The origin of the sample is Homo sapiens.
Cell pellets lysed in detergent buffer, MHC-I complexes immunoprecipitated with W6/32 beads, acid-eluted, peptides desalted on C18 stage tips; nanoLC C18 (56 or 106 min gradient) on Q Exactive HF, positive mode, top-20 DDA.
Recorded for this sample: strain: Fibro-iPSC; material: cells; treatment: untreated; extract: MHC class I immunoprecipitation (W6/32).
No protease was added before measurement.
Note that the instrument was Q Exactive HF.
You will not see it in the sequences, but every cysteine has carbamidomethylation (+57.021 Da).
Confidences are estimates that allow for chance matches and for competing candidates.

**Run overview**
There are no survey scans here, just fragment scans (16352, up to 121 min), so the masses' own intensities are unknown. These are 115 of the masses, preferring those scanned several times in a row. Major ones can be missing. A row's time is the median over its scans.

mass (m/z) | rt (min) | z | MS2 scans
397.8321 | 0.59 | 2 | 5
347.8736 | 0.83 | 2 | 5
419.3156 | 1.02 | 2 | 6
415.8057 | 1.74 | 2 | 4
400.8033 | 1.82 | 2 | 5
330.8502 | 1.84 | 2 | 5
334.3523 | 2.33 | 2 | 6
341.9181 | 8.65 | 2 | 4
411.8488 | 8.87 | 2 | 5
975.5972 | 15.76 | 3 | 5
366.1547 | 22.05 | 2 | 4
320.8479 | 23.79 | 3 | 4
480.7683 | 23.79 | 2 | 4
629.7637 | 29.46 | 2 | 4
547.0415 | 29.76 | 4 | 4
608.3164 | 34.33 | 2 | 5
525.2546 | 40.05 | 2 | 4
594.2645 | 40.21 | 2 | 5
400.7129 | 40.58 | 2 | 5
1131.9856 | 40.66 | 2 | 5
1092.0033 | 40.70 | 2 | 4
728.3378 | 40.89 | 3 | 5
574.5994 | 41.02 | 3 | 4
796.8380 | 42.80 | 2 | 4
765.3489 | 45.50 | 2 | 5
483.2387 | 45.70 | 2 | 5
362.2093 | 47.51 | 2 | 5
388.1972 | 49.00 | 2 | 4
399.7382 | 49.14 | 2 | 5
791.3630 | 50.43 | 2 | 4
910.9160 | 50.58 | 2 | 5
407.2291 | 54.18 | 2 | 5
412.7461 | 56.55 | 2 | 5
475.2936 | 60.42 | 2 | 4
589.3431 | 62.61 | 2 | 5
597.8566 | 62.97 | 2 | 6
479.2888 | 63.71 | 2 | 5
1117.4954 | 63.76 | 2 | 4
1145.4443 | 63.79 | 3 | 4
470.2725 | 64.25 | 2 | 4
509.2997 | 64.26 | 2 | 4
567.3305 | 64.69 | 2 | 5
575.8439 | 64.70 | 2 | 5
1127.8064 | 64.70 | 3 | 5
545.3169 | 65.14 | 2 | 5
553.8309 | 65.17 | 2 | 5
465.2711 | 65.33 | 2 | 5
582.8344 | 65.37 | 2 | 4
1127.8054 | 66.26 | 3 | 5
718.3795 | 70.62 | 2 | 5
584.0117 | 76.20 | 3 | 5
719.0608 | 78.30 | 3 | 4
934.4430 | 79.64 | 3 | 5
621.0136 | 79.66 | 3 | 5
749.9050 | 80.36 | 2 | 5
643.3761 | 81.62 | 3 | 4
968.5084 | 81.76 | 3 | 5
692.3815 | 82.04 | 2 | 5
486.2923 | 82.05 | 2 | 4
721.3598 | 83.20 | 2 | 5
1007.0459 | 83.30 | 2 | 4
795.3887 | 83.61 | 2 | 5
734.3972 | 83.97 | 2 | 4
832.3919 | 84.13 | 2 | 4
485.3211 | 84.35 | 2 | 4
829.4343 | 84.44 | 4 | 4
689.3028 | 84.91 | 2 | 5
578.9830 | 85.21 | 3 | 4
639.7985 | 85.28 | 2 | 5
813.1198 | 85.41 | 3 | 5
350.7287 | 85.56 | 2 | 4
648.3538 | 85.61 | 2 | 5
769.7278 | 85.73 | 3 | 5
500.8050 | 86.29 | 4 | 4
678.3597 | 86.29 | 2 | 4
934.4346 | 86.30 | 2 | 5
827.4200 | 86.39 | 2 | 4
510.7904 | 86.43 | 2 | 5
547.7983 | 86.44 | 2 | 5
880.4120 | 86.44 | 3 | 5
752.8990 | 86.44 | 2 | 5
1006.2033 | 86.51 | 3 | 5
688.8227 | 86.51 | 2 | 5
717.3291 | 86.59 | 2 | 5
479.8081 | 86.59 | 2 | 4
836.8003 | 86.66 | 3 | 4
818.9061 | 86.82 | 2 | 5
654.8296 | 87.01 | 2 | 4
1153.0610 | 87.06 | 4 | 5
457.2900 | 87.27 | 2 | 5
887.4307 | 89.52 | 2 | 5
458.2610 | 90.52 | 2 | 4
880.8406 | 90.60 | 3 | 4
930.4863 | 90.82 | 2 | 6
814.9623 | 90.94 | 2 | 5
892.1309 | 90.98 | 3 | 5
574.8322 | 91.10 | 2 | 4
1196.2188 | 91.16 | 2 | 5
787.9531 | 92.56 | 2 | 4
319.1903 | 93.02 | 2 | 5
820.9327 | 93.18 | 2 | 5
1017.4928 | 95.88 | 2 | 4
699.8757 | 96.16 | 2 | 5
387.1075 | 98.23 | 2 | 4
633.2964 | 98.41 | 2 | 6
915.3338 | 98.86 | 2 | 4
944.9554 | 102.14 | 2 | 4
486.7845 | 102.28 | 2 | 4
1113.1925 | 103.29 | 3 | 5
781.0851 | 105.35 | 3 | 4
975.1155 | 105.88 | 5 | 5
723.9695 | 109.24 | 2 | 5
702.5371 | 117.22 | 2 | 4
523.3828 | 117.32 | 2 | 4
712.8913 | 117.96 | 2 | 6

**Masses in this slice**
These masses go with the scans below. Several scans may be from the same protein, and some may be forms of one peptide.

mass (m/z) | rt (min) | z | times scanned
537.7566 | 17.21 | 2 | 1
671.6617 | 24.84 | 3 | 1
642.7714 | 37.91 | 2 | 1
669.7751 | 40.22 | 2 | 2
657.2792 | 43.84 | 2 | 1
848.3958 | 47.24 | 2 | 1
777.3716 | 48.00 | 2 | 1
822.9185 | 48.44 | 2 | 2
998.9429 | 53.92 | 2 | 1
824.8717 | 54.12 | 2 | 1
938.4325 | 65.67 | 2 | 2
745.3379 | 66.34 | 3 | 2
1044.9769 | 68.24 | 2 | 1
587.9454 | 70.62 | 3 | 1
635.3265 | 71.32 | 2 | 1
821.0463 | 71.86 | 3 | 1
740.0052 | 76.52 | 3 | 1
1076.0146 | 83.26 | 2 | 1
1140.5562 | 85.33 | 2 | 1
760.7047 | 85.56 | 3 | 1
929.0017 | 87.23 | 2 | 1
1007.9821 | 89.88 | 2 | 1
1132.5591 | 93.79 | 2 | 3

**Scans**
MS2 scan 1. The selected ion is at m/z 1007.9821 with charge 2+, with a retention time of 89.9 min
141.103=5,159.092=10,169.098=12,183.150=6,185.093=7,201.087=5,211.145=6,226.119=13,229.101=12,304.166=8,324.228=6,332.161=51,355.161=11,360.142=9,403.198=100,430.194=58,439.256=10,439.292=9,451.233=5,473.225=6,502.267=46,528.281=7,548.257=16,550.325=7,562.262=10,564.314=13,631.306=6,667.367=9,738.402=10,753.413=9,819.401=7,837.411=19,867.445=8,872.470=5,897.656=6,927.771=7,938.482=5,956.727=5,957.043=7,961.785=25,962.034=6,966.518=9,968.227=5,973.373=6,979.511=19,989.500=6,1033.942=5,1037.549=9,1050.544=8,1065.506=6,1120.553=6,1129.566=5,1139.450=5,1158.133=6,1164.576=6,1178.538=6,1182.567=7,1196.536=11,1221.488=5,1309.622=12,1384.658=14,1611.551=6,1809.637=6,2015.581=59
Ion assignments: 548.257 -> y5; 1384.658 -> y14; 185.093 -> b2; 332.161 -> b3; 403.198 -> b4; 502.267 -> b5; 631.306 -> b6; 304.166 -> a3; 226.119 -> GPA internal; 355.161 -> EPQ internal; 360.142 -> PMM internal; 451.233 -> PQGPA internal; 473.225 -> PMML internal; 564.314 -> PQGPAL internal
Putative peptide: [Acetyl]-AAFAVEPQGPALGSEPMMLG - highly likely, 90%

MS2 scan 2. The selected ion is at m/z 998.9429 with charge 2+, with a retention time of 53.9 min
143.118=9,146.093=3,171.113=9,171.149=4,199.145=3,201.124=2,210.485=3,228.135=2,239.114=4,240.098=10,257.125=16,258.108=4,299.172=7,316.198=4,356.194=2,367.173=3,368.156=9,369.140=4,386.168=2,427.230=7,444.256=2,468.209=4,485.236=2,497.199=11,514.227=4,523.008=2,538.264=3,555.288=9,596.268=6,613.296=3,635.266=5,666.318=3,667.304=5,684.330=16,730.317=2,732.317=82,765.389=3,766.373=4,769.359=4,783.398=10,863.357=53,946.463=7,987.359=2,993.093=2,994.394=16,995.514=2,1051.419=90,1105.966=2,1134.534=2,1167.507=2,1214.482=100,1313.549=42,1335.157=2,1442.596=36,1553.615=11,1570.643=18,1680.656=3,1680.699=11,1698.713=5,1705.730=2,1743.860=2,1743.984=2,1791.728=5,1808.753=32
Ion assignments: 635.266 -> y5; 732.317 -> y6; 863.357 -> y7; 994.394 -> y8; 1051.419 -> y9; 1214.482 -> y10; 1313.549 -> y11; 1442.596 -> y12; 1570.643 -> y13; 1698.713 -> y14; 171.113 -> b2; 299.172 -> b3; 427.230 -> b4; 555.288 -> b5; 684.330 -> b6; 783.398 -> b7; 946.463 -> b8; 1134.534 -> b10; 1553.615 -> y13-NH3; 1680.699 -> y14-H2O; 1808.753 -> y15-H2O; 538.264 -> b5-NH3; 666.318 -> b6-H2O; 667.304 -> b6-NH3; 765.389 -> b7-H2O; 766.373 -> b7-NH3; 143.118 -> a2; 228.135 -> VQ internal; 240.098 -> QE-H2O internal; 257.125 -> QQ internal; 258.108 -> QE internal; 356.194 -> VQQ internal; 368.156 -> QQE-H2O internal; 386.168 -> QQE internal; 485.236 -> QQEV internal; 514.227 -> QQQE internal
Putative peptide: AVQQQEVYGMMPRDETD - almost certain, 99%

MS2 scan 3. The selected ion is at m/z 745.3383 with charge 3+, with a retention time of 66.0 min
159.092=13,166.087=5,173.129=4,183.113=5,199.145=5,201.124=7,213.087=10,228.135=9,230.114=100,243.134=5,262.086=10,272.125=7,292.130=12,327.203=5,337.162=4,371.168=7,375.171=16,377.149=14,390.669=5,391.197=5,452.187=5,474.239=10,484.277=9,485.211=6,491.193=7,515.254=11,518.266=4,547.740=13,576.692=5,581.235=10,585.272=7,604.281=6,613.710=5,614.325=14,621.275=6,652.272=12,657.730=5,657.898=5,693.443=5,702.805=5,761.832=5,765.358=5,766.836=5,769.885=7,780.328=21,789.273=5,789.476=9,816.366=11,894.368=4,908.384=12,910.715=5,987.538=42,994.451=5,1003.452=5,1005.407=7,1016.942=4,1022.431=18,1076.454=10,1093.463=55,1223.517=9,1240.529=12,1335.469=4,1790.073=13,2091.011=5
Ion assignments: 230.114 -> y2; 377.149 -> y3; 491.193 -> y4; 604.281 -> y5; 994.451 -> y8; 337.162 -> b3; 452.187 -> b4; 581.235 -> b5; 652.272 -> b6; 780.328 -> b7; 390.669 -> b7++; 908.384 -> b8; 1022.431 -> b9; 1093.463 -> b10; 1240.529 -> b11; 213.087 -> y2-NH3; 1005.407 -> b9-NH3; 1076.454 -> b10-NH3; 1223.517 -> b11-NH3; 228.135 -> QV internal; 262.086 -> NM[Oxidation] internal; 292.130 -> YQ internal; 327.203 -> VLN internal; 371.168 -> QQN internal; 375.171 -> LNM[Oxidation] internal; 391.197 -> YQV internal; 474.239 -> VLNM[Oxidation] internal
Putative peptide: AQHDEAQQNAFYQVLNM[Oxidation]PN - almost certain, 99%

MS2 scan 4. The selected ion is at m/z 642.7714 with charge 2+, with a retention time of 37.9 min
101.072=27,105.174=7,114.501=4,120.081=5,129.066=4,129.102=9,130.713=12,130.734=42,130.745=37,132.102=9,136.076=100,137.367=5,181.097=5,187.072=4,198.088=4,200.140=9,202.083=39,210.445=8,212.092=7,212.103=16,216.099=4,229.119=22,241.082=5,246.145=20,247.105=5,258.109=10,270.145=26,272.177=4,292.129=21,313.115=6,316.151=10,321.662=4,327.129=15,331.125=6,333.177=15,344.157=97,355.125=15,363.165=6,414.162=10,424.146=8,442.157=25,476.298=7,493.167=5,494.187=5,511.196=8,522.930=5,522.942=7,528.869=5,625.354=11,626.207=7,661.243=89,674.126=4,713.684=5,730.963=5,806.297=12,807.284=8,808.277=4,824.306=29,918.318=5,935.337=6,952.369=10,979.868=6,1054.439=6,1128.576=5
Ion assignments: 132.102 -> y1; 246.145 -> y2; 333.177 -> y3; 258.109 -> b2; 661.243 -> b6; 824.306 -> b7; 952.369 -> b8; 229.119 -> y2-NH3; 316.151 -> y3-NH3; 241.082 -> b2-NH3; 355.125 -> b3-NH3; 442.157 -> b4-NH3; 806.297 -> b7-H2O; 807.284 -> b7-NH3; 935.337 -> b8-NH3; 101.072 -> a1; 344.157 -> a3; 198.088 -> QS-H2O internal; 202.083 -> NS internal; 216.099 -> QS internal; 292.129 -> YQ internal; 313.115 -> ENS-H2O internal; 331.125 -> ENS internal; 494.187 -> SDYQ internal; 136.076 -> imm(Y)
Putative peptide: QENSSDYQSNL - almost certain, 99%

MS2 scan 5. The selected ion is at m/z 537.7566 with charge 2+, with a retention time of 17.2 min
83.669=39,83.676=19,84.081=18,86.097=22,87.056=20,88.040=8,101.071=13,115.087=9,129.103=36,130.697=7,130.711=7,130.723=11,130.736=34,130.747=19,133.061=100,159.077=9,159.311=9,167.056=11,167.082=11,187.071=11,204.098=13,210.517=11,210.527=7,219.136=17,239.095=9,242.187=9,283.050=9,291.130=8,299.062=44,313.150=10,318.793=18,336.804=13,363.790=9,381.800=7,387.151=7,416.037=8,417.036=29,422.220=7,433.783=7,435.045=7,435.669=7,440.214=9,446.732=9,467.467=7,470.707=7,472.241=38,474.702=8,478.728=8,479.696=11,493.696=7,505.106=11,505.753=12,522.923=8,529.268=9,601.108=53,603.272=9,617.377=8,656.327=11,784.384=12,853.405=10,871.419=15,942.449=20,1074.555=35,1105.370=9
Ion assignments: 133.061 -> y1; 204.098 -> y2; 291.130 -> y3; 603.272 -> y6; 242.187 -> b2; 472.241 -> b4; 656.327 -> b6; 784.384 -> b7; 871.419 -> b8; 942.449 -> b9; 187.071 -> y2-NH3; 853.405 -> b8-H2O; 313.150 -> PSQ internal; 84.081 -> imm(K-NH3); 86.097 -> imm(L/I); 87.056 -> imm(N); 88.040 -> imm(D); 101.071 -> imm(Q)
Putative peptide: LKDDPSQSAN - almost certain, 99%

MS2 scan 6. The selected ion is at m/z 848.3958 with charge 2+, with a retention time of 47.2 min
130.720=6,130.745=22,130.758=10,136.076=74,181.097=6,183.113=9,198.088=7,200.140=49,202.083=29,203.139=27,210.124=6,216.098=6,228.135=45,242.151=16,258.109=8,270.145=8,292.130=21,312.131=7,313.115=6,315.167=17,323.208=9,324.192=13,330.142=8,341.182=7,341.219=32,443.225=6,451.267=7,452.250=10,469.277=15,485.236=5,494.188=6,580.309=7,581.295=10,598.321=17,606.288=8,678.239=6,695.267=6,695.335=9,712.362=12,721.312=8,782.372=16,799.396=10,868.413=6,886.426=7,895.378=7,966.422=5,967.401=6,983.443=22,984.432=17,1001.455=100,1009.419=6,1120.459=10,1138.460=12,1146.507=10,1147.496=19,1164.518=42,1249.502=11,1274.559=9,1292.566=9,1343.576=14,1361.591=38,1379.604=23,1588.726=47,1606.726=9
Ion assignments: 203.139 -> y2; 695.335 -> y6; 984.432 -> y9; 228.135 -> b2; 341.219 -> b3; 469.277 -> b4; 598.321 -> b5; 712.362 -> b6; 799.396 -> b7; 886.426 -> b8; 1001.455 -> b9; 1164.518 -> b10; 1292.566 -> b11; 1379.604 -> b12; 1606.726 -> b14; 966.422 -> y9-H2O; 967.401 -> y9-NH3; 210.124 -> b2-H2O; 323.208 -> b3-H2O; 324.192 -> b3-NH3; 451.267 -> b4-H2O; 452.250 -> b4-NH3; 580.309 -> b5-H2O; 581.295 -> b5-NH3; 782.372 -> b7-NH3; 868.413 -> b8-H2O; 983.443 -> b9-H2O; 1146.507 -> b10-H2O; 1147.496 -> b10-NH3; 1274.559 -> b11-H2O; 1361.591 -> b12-H2O; 1588.726 -> b14-H2O; 200.140 -> a2; 198.088 -> QS-H2O internal; 202.083 -> NS internal; 216.098 -> QS internal; 242.151 -> LQ internal; 258.109 -> QE internal; 292.130 -> YQ internal; 312.131 -> QSN-H2O internal; 315.167 -> SNL internal; 330.142 -> QSN internal; 443.225 -> QSNL internal; 485.236 -> LQEN internal; 494.188 -> SDYQ internal; 136.076 -> imm(Y)
Putative peptide: QVLQENSSDYQSNLA - almost certain, 99%

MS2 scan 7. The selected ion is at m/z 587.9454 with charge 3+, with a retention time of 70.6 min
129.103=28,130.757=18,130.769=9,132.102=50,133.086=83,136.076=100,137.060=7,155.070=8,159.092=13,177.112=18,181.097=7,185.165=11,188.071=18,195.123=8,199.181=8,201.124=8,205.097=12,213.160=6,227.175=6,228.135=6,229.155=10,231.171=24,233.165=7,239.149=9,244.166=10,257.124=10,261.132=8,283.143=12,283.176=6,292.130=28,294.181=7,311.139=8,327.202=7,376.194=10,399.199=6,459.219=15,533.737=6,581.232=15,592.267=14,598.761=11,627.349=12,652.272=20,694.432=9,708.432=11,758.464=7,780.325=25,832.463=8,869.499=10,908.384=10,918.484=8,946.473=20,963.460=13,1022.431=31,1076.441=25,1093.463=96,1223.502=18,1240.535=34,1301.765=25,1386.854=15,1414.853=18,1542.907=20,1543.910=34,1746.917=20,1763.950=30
Compared with scan 3, the neutral mass is about 472.18 Da lighter. The peaks in common include scan 3's b5, b6, b7, b8, b9, b10 and b11. Shifted by that mass: scan 3's y5 to 132.102 (y1 here).
Ion assignments: 132.102 -> y1; 231.171 -> y2; 581.232 -> b5; 652.272 -> b6; 780.325 -> b7; 908.384 -> b8; 1022.431 -> b9; 1093.463 -> b10; 1240.535 -> b11; 213.160 -> y2-H2O; 1076.441 -> b10-NH3; 1223.502 -> b11-NH3; 136.076 -> imm(Y)
Putative peptide: AQHDEAQQNAFYQVL - almost certain, 99%

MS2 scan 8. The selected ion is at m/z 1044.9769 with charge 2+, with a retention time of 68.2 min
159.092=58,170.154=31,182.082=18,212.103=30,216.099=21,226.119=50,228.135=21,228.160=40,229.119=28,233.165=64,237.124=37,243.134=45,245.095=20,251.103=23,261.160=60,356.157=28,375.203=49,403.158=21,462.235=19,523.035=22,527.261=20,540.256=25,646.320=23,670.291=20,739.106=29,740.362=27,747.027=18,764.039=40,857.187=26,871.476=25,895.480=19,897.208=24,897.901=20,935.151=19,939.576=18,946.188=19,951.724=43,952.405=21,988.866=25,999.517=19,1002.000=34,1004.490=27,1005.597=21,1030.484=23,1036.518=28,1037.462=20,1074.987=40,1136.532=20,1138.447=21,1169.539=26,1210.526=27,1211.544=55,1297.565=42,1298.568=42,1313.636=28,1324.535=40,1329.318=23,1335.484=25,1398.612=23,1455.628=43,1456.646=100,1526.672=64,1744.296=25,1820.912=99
Ion assignments: 1210.526 -> y11; 1297.565 -> y12; 1398.612 -> y13; 1455.628 -> y14; 1526.672 -> y15; 261.160 -> b2; 375.203 -> b3; 462.235 -> b4; 243.134 -> y2-H2O; 233.165 -> a2; 1298.568 -> y12 iso1
Putative peptide: FLNSTAGTSGGAYDHSYVEL - highly likely, 90%

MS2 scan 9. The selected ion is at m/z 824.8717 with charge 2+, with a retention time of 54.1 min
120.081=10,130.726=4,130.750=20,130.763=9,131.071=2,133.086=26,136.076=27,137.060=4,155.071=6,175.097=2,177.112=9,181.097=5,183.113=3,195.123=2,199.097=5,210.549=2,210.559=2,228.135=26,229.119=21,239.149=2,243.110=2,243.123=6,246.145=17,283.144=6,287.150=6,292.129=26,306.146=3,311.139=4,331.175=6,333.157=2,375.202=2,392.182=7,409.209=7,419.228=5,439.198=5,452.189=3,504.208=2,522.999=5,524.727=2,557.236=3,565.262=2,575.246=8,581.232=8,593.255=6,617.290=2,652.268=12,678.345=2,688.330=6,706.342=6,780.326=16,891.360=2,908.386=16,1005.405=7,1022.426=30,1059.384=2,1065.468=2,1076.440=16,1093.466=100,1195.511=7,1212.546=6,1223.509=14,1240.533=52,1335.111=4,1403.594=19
Relative to scan 7, the neutral mass is about 113.09 Da lighter. Recurring here: that scan's b5, b6, b7, b8, b9, b10 and b11.
Ion assignments: 246.145 -> y2; 409.209 -> y3; 452.189 -> b4; 581.232 -> b5; 652.268 -> b6; 780.326 -> b7; 908.386 -> b8; 1022.426 -> b9; 1093.466 -> b10; 1240.533 -> b11; 1403.594 -> b12; 228.135 -> y2-H2O; 229.119 -> y2-NH3; 392.182 -> y3-NH3; 891.360 -> b8-NH3; 1005.405 -> b9-NH3; 1076.440 -> b10-NH3; 1223.509 -> b11-NH3; 1065.468 -> a10; 1212.546 -> a11; 243.110 -> QN internal; 283.144 -> FY-CO internal; 292.129 -> YQ internal; 311.139 -> FY internal; 333.157 -> NAF internal; 439.198 -> FYQ internal; 120.081 -> imm(F); 136.076 -> imm(Y)
Putative peptide: AQHDEAQQNAFYQV - almost certain, 99%

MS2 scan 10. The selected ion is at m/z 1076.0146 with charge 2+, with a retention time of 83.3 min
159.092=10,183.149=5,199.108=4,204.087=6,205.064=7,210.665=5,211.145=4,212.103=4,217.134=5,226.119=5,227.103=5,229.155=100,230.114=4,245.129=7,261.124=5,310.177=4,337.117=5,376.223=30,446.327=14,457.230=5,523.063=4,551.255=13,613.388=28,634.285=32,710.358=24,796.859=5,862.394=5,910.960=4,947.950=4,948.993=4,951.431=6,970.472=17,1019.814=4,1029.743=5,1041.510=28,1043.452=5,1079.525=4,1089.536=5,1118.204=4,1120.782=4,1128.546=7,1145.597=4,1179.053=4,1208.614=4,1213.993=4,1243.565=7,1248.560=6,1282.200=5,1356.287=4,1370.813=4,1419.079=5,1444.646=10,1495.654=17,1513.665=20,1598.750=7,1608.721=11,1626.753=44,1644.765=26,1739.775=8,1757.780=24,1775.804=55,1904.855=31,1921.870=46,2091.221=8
Ion assignments: 229.155 -> y2; 376.223 -> y3; 710.358 -> b7; 970.472 -> b9; 1041.510 -> b10; 1128.546 -> b11; 1243.565 -> b12; 1444.646 -> b14; 1644.765 -> b16; 1775.804 -> b17; 211.145 -> y2-H2O; 1513.665 -> b15-H2O; 1626.753 -> b16-H2O; 1757.780 -> b17-H2O; 1904.855 -> b18-H2O; 199.108 -> TP internal; 212.103 -> PN internal; 217.134 -> FP-CO internal; 245.129 -> FP internal; 261.124 -> PY internal
Putative peptide: SGPRTPNPYASDNSSLMFPI - highly likely, 90%

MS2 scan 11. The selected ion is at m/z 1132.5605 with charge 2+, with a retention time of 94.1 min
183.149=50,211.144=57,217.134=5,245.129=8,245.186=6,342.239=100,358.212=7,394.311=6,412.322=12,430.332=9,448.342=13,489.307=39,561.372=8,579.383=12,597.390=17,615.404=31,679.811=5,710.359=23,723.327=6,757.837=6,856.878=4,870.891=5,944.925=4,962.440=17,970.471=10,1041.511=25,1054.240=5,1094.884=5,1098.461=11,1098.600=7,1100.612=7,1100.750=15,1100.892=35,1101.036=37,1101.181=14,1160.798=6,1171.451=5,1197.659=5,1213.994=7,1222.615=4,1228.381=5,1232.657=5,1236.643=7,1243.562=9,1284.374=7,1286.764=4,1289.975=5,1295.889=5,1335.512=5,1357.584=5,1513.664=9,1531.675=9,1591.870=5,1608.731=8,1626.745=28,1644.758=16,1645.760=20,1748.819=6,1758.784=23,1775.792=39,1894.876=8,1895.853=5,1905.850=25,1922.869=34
Against scan 10, this peptide measures about 113.09 Da heavier. Recurring here: scan 10's b7, b9, b10, b12, b16 and b17. Shifted by that mass: that scan's y2 to 342.239 (y3 here), y3 to 489.307 (y4 here).
Ion assignments: 245.186 -> y2; 342.239 -> y3; 489.307 -> y4; 710.359 -> b7; 970.471 -> b9; 1041.511 -> b10; 1243.562 -> b12; 1531.675 -> b15; 1644.758 -> b16; 1775.792 -> b17; 1922.869 -> b18; 1748.819 -> y16-NH3; 1513.664 -> b15-H2O; 1626.745 -> b16-H2O; 1758.784 -> b17-NH3; 1905.850 -> b18-NH3; 1894.876 -> a18; 183.149 -> PI-CO internal; 211.144 -> PI internal; 217.134 -> FP-CO internal; 245.129 -> FP internal; 358.212 -> FPI internal; 1645.760 -> b16 iso1
Putative peptide: SGPRTPNPYASDNSSLMFPIL - highly likely, 90%

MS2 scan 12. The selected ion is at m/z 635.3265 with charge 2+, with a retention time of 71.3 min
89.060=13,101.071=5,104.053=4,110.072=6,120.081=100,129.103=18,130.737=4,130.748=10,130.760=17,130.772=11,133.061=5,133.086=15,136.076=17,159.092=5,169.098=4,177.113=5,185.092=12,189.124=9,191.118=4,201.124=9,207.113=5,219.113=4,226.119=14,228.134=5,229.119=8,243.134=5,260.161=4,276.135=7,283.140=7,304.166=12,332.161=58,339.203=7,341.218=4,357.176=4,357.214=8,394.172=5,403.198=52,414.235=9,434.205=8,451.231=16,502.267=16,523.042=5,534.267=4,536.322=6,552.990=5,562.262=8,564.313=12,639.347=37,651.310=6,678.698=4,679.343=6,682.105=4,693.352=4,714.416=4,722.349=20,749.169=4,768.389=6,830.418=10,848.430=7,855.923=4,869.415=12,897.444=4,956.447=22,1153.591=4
Compared with scan 1, the neutral mass is about 745.31 Da lighter. The peaks in common include scan 1's b2, b3, b4 and b5. Shifted by that mass: scan 1's y14 to 639.347 (y7 here).
Ion assignments: 189.124 -> y2; 260.161 -> y3; 357.214 -> y4; 414.235 -> y5; 639.347 -> y7; 768.389 -> y8; 185.092 -> b2; 332.161 -> b3; 403.198 -> b4; 502.267 -> b5; 339.203 -> y4-H2O; 304.166 -> a3; 169.098 -> PA internal; 191.118 -> AF-CO internal; 201.124 -> VE-CO internal; 219.113 -> AF internal; 226.119 -> PQ internal; 229.119 -> VE internal; 283.140 -> PQG internal; 451.231 -> PQGPA internal; 564.313 -> PQGPAL internal; 101.071 -> imm(Q); 120.081 -> imm(F)
Putative peptide: [Acetyl]-AAFAVEPQGPALG - almost certain, 99%

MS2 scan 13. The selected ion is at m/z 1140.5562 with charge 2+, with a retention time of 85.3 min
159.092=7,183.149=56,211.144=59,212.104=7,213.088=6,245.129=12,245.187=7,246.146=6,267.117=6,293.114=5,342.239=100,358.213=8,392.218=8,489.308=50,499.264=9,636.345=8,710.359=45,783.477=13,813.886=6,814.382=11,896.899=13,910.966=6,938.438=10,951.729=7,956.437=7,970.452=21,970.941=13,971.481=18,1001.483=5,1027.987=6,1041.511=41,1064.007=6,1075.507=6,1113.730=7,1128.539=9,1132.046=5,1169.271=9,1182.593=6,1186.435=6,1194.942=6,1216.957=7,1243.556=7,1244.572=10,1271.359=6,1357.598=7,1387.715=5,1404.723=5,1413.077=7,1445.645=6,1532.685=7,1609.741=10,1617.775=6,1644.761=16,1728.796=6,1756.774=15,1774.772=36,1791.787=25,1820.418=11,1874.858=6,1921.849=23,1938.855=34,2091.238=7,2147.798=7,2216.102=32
Against scan 11, this peptide measures about 15.99 Da heavier. Recurring here: scan 11's b7, b10, b12, b16, y2, y3 and y4. Moved by the same mass: scan 11's b17 to 1791.787, b18 to 1938.855.
Ion assignments: 245.187 -> y2; 342.239 -> y3; 489.308 -> y4; 636.345 -> y5; 499.264 -> b5; 710.359 -> b7; 1041.511 -> b10; 1128.539 -> b11; 1243.556 -> b12; 1357.598 -> b13; 1644.761 -> b16; 1791.787 -> b17; 1938.855 -> b18; 813.886 -> b16-H2O++; 814.382 -> b16-NH3++; 1774.772 -> b17-NH3; 1874.858 -> b18-CH4SO; 1921.849 -> b18-NH3; 1132.046 -> p-NH3++; 183.149 -> PI-CO internal; 211.144 -> PI internal; 212.104 -> PN internal; 245.129 -> FP internal; 358.213 -> FPI internal
Putative peptide: SGPRTPNPYASDNSSLM[Oxidation]FPIL - almost certain, 99%

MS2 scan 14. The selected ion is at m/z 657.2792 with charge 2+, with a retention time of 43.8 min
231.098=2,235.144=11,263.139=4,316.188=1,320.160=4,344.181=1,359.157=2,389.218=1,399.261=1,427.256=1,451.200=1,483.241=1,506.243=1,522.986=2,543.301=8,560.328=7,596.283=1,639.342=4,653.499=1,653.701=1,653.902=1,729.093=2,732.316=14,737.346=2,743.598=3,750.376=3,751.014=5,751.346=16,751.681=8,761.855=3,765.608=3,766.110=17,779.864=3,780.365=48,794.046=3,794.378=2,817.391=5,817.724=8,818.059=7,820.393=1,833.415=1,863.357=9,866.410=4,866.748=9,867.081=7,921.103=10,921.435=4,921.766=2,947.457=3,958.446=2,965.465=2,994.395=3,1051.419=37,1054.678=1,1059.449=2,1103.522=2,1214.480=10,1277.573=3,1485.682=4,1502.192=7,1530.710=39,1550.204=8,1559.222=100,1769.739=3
Compared with scan 2, this peptide measures about 683.33 Da lighter. Shared peaks include scan 2's y6, y7, y8, y9 and y10. Shifted by that mass: scan 2's b8 to 263.139 (b2 here), b10 to 451.200 (b4 here).
Ion assignments: 732.316 -> y6; 863.357 -> y7; 994.395 -> y8; 1051.419 -> y9; 1214.480 -> y10; 263.139 -> b2; 320.160 -> b3; 451.200 -> b4; 817.391 -> b7-H2O; 235.144 -> a2
Putative peptide: VYGMMPRDETD - almost certain, 99%

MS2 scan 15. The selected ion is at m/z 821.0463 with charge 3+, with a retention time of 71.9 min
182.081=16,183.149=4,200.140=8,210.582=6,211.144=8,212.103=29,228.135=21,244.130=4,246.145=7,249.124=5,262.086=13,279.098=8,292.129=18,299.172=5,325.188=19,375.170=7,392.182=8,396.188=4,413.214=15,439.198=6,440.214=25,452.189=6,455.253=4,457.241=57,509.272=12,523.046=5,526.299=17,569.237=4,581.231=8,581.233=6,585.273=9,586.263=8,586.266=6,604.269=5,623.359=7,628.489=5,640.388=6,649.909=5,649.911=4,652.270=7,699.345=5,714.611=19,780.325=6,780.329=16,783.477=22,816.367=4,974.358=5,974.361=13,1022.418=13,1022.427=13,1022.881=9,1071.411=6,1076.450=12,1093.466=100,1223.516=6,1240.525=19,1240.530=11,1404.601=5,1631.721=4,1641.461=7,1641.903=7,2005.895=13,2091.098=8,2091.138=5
Compared with scan 3, the neutral mass is about 227.12 Da heavier. Shared peaks include scan 3's b4, b5, b6, b7, b9, b10 and b11. Shifted by that mass: that scan's y2 to 457.241 (y4 here), y3 to 604.269 (y5 here).
Ion assignments: 246.145 -> y2; 457.241 -> y4; 604.269 -> y5; 452.189 -> b4; 581.231 -> b5; 652.270 -> b6; 780.325 -> b7; 1022.427 -> b9; 1093.466 -> b10; 1240.530 -> b11; 228.135 -> y2-H2O; 440.214 -> y4-NH3; 1076.450 -> b10-NH3; 1223.516 -> b11-NH3; 325.188 -> PNL internal; 375.170 -> LNM[Oxidation] internal; 439.198 -> FYQ internal
Putative peptide: AQHDEAQQNAFYQVLNM[Oxidation]PNLN - almost certain, 99%

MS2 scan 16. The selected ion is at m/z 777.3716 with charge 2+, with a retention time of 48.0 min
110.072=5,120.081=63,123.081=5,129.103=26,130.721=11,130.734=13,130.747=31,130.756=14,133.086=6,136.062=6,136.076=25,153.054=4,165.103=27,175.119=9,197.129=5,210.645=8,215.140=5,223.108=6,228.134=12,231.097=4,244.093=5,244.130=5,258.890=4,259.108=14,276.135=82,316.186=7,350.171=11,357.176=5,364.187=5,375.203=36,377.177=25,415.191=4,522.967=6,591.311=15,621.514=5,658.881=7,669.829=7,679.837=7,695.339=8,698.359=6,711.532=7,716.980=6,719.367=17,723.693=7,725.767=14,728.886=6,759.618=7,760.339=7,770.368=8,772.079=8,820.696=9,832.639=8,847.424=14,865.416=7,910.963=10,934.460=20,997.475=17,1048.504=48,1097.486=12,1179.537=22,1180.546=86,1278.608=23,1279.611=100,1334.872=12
Ion assignments: 175.119 -> y1; 377.177 -> y3; 591.311 -> y5; 719.367 -> y6; 847.424 -> y7; 934.460 -> y8; 1048.504 -> y9; 1179.537 -> y10; 1278.608 -> y11; 276.135 -> b2; 375.203 -> b3; 259.108 -> b2-NH3; 120.081 -> imm(F)
Putative peptide: FQVMNSQQTISDR - almost certain, 99%

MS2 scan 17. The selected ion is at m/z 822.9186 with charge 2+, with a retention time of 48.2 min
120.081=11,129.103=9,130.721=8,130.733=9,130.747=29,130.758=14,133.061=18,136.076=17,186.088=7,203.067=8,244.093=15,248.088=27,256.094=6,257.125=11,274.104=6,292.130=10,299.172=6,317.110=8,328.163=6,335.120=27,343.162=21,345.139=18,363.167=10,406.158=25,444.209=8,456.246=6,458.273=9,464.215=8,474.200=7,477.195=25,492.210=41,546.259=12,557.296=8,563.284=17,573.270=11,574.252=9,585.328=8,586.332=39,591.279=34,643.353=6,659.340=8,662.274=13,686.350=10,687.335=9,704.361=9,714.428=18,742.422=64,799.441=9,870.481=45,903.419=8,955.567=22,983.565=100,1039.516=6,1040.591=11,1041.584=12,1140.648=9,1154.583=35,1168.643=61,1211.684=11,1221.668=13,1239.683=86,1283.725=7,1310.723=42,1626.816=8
Ion assignments: 133.061 -> y1; 248.088 -> y2; 335.120 -> y3; 406.158 -> y4; 477.195 -> y5; 662.274 -> y7; 903.419 -> y10; 458.273 -> b4; 586.332 -> b5; 643.353 -> b6; 742.422 -> b7; 799.441 -> b8; 870.481 -> b9; 983.565 -> b10; 1040.591 -> b11; 1168.643 -> b12; 1239.683 -> b13; 1310.723 -> b14; 317.110 -> y3-H2O; 328.163 -> b3-NH3; 1221.668 -> b13-H2O; 714.428 -> a7; 955.567 -> a10; 1140.648 -> a12; 1211.684 -> a13; 186.088 -> QG internal; 203.067 -> SD internal; 256.094 -> ASD-H2O internal; 257.125 -> GQA internal; 274.104 -> ASD internal; 299.172 -> LQG internal; 345.139 -> AASD internal
Putative peptide: TSRLQGVGALGQAASDN - almost certain, 99%

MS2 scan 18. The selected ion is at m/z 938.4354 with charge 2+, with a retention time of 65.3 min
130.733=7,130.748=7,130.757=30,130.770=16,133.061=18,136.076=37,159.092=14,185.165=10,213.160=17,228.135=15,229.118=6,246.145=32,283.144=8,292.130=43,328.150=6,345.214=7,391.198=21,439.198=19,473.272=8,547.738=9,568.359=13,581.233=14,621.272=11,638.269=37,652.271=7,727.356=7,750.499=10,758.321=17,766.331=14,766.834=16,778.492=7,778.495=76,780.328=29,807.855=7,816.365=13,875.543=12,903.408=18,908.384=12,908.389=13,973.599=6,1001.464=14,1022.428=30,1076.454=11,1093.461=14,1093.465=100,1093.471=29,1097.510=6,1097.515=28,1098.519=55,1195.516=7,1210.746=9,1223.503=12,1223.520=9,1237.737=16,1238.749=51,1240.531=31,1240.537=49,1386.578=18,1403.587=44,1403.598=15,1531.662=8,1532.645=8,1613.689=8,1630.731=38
Compared with scan 7, the neutral mass is about 114.04 Da heavier. Recurring here: that scan's b5, b6, b7, b8, b9, b10 and b11. Shifted by that mass: scan 7's y1 to 246.145 (y2 here), y2 to 345.214 (y3 here).
Ion assignments: 133.061 -> y1; 246.145 -> y2; 345.214 -> y3; 473.272 -> y4; 581.233 -> b5; 652.271 -> b6; 780.328 -> b7; 908.384 -> b8; 1022.428 -> b9; 1093.465 -> b10; 1240.531 -> b11; 1403.598 -> b12; 1531.662 -> b13; 766.331 -> b13++; 1630.731 -> b14; 228.135 -> y2-H2O; 229.118 -> y2-NH3; 1223.503 -> b11-NH3; 1386.578 -> b12-NH3; 1613.689 -> b14-NH3; 391.198 -> YQV internal; 439.198 -> FYQ internal; 136.076 -> imm(Y); 766.834 -> b13++ iso1
Putative peptide: AQHDEAQQNAFYQVLN - almost certain, 99%
Likely also present: GIQRIPLPPPPAPETYE (2+), giving 568.359 -> b5; 638.269 -> y5; 778.495 -> b7; 875.543 -> b8; 903.408 -> y8; 1097.515 -> y10; 1237.737 -> b12

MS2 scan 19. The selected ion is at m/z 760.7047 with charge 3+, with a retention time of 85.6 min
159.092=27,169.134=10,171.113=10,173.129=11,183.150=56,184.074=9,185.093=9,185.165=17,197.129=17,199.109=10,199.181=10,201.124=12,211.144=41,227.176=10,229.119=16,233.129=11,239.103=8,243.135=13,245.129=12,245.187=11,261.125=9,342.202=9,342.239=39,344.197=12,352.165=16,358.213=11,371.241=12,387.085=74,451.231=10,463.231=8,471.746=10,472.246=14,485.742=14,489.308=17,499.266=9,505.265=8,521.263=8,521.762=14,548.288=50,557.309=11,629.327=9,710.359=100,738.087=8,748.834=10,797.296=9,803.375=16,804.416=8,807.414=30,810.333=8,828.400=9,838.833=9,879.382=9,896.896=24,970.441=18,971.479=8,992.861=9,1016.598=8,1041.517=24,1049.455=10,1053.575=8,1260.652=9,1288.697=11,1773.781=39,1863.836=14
The same neutral mass as scan 13, in a different charge state and at about the same time. Shared peaks include that scan's b5, b7, b10, y2, y3 and y4.
Ion assignments: 245.187 -> y2; 342.239 -> y3; 489.308 -> y4; 499.266 -> b5; 710.359 -> b7; 807.414 -> b8; 485.742 -> b9++; 1041.517 -> b10; 521.263 -> b10++; 227.176 -> y2-H2O; 1773.781 -> b17-H2O; 358.213 -> FPI internal
Putative peptide: SGPRTPNPYASDNSSLM[Oxidation]FPIL - highly likely, 90%

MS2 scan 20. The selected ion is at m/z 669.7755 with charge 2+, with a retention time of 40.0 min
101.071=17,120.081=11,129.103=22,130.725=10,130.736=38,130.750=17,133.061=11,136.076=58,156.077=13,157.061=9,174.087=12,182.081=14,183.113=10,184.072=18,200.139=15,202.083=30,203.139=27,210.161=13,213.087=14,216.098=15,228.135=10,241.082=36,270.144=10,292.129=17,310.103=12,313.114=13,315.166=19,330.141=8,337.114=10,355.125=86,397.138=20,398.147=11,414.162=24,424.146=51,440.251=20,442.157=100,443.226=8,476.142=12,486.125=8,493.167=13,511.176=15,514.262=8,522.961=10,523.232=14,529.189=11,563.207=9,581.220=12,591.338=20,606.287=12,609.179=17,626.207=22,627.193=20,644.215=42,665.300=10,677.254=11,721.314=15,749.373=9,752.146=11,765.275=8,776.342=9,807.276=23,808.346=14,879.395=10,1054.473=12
Relative to scan 6, the neutral mass is about 357.24 Da lighter. Shared peaks include scan 6's y2. Moved by the same mass: scan 6's b5 to 241.082 (b2 here), b6 to 355.125 (b3 here), b7 to 442.157 (b4 here), b8 to 529.189 (b5 here), b9 to 644.215 (b6 here).
Ion assignments: 203.139 -> y2; 241.082 -> b2; 355.125 -> b3; 442.157 -> b4; 529.189 -> b5; 644.215 -> b6; 807.276 -> b7; 514.262 -> y5-H2O; 337.114 -> b3-H2O; 424.146 -> b4-H2O; 511.176 -> b5-H2O; 626.207 -> b6-H2O; 627.193 -> b6-NH3; 213.087 -> a2; 414.162 -> a4; 174.087 -> NS-CO internal; 184.072 -> NS-H2O internal; 200.139 -> NL-CO internal; 202.083 -> NS internal; 216.098 -> QS internal; 228.135 -> NL internal; 292.129 -> YQ internal; 315.166 -> SNL internal; 330.141 -> QSN internal; 443.226 -> QSNL internal; 101.071 -> imm(Q); 136.076 -> imm(Y)
Putative peptide: [Gln->pyro-Glu]-QENSSDYQSNLA - almost certain, 99%

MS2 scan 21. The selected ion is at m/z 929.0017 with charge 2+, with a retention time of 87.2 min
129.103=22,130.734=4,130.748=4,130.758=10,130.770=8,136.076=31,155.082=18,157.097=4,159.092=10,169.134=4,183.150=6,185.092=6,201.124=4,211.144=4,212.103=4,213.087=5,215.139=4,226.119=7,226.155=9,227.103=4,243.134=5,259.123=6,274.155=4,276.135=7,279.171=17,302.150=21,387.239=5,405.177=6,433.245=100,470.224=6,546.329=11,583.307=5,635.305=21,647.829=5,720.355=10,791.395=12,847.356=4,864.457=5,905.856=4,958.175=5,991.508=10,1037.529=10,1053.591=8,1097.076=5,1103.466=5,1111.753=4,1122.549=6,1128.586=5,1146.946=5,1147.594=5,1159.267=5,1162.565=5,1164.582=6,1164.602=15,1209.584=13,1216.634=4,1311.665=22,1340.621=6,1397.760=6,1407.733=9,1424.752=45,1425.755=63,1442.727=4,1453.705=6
Ion assignments: 279.171 -> y2; 433.245 -> y4; 546.329 -> y5; 185.092 -> b2; 470.224 -> b5; 1164.602 -> b12; 1311.665 -> b13; 1424.752 -> b14; 647.829 -> b13-NH3++; 1407.733 -> b14-NH3; 157.097 -> a2; 302.150 -> PGF internal; 1425.755 -> b14 iso1
Putative peptide: SPTSPKPGVNAQFLPGFL - highly likely, 90%

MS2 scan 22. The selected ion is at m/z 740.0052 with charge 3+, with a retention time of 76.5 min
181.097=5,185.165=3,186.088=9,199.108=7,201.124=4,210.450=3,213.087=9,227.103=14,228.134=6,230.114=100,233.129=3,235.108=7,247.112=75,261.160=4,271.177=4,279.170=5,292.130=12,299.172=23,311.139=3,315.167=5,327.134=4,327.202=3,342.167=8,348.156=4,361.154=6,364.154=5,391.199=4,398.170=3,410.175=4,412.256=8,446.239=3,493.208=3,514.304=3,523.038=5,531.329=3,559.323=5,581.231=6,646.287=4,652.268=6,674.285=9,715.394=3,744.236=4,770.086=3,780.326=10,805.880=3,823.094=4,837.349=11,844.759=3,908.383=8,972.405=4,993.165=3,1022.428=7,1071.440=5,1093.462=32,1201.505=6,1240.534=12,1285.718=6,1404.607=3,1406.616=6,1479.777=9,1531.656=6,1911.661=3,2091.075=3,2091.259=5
Relative to scan 3, this peptide measures about 16.00 Da lighter. Shared peaks include that scan's b5, b6, b7, b8, b9, b10, b11 and y2. Moved by the same mass: that scan's y3 to 361.154.
Ion assignments: 230.114 -> y2; 361.154 -> y3; 581.231 -> b5; 652.268 -> b6; 780.326 -> b7; 908.383 -> b8; 1022.428 -> b9; 1093.462 -> b10; 1240.534 -> b11; 1531.656 -> b13; 213.087 -> y2-NH3; 327.202 -> VLN internal; 391.199 -> YQV internal
Putative peptide: AQHDEAQQNAFYQVLNMPN - almost certain, 99%

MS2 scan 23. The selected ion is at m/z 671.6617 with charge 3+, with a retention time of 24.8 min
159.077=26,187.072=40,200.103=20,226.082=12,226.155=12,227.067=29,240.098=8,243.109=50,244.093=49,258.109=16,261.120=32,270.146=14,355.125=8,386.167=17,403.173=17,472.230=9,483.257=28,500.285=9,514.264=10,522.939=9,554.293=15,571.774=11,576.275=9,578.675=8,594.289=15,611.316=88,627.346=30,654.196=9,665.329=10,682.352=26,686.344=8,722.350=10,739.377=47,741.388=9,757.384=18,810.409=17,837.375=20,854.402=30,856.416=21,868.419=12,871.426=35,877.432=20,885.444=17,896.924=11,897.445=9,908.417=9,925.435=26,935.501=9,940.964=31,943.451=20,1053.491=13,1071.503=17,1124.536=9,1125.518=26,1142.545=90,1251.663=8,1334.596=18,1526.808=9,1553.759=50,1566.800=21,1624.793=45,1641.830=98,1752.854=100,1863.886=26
Ion assignments: 261.120 -> y2; 871.426 -> y8; 187.072 -> b2; 258.109 -> b3; 386.167 -> b4; 514.264 -> b5; 627.346 -> b6; 741.388 -> b7; 856.416 -> b8; 943.451 -> b9; 472.230 -> b9++; 1071.503 -> b10; 1142.545 -> b11; 571.774 -> b11++; 1553.759 -> b15; 1624.793 -> b16; 1752.854 -> b17; 940.964 -> b18++; 243.109 -> y2-H2O; 244.093 -> y2-NH3; 854.402 -> y8-NH3; 240.098 -> b3-H2O; 925.435 -> b9-H2O; 1053.491 -> b10-H2O; 1124.536 -> b11-H2O; 1125.518 -> b11-NH3; 868.419 -> b17-NH3++; 1863.886 -> b18-NH3; 159.077 -> a2; 200.103 -> AQ internal; 226.155 -> PK internal; 483.257 -> PKADA internal; 611.316 -> PKADAQ internal
Putative peptide: GEAQKLNDSQAPKADAQQN - almost certain, 99%

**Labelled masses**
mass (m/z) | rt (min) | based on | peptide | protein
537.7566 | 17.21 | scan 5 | LKDDPSQSAN | spa of Staphylococcus aureus, a contaminant
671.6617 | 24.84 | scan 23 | GEAQKLNDSQAPKADAQQN | spa of Staphylococcus aureus, a contaminant
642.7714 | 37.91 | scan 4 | QENSSDYQSNL | HNRNPH2
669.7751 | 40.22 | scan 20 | [Gln->pyro-Glu]-QENSSDYQSNLA | HNRNPH2
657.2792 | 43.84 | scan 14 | VYGMMPRDETD | SPTAN1
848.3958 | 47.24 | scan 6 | QVLQENSSDYQSNLA | HNRNPH2
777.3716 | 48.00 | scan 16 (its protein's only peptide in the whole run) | FQVMNSQQTISDR | CEBPZ (rests on one peptide)
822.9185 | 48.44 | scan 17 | TSRLQGVGALGQAASDN | NOMO2 (or a close relative)
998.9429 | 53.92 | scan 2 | AVQQQEVYGMMPRDETD | SPTAN1
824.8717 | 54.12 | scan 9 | AQHDEAQQNAFYQV | spa of Staphylococcus aureus, a contaminant
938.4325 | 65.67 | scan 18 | AQHDEAQQNAFYQVLN | spa of Staphylococcus aureus, a contaminant
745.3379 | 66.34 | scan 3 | AQHDEAQQNAFYQVLNM[Oxidation]PN | spa of Staphylococcus aureus, a contaminant
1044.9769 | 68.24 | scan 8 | FLNSTAGTSGGAYDHSYVEL | HNRNPH2
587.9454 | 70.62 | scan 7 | AQHDEAQQNAFYQVL | spa of Staphylococcus aureus, a contaminant
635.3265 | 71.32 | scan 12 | [Acetyl]-AAFAVEPQGPALG | NUP35
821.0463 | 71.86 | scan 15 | AQHDEAQQNAFYQVLNM[Oxidation]PNLN | spa of Staphylococcus aureus, a contaminant
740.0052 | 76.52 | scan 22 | AQHDEAQQNAFYQVLNMPN | spa of Staphylococcus aureus, a contaminant
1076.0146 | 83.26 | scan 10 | SGPRTPNPYASDNSSLMFPI | MLEC
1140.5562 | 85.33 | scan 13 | SGPRTPNPYASDNSSLM[Oxidation]FPIL | MLEC
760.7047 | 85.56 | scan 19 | SGPRTPNPYASDNSSLM[Oxidation]FPIL | MLEC
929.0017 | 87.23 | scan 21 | SPTSPKPGVNAQFLPGFL | NUP35
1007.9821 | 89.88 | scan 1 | [Acetyl]-AAFAVEPQGPALGSEPMMLG | NUP35
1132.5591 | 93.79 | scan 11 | SGPRTPNPYASDNSSLMFPIL | MLEC

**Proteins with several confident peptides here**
- Scans 1, 12 and 21: 3 peptides of Nucleoporin NUP35 (NUP35, Q8NFH5). These scans cover residues 2-39 of its 326 residues.
- Scans 2 and 14: 2 peptides of Spectrin alpha chain, non-erythrocytic 1 (SPTAN1, Q13813). These scans cover residues 1169-1185 of its 2472 residues.
- Scans 3, 5, 7, 9, 15, 18, 22 and 23: 7 peptides of Immunoglobulin G-binding protein A (spa, P38507, Staphylococcus aureus), a common contaminant. These scans cover residues 37-57, 68-77 and 80-98 of its 508 residues.
- Scans 4, 6, 8 and 20: 4 peptides of Heterogeneous nuclear ribonucleoprotein H2 (HNRNPH2, P55795). These scans cover residues 360-379 and 435-449 of its 449 residues.
- Scans 10, 11, 13 and 19: 2 peptides of Malectin (MLEC, Q14165). These scans cover residues 256-276 of its 292 residues.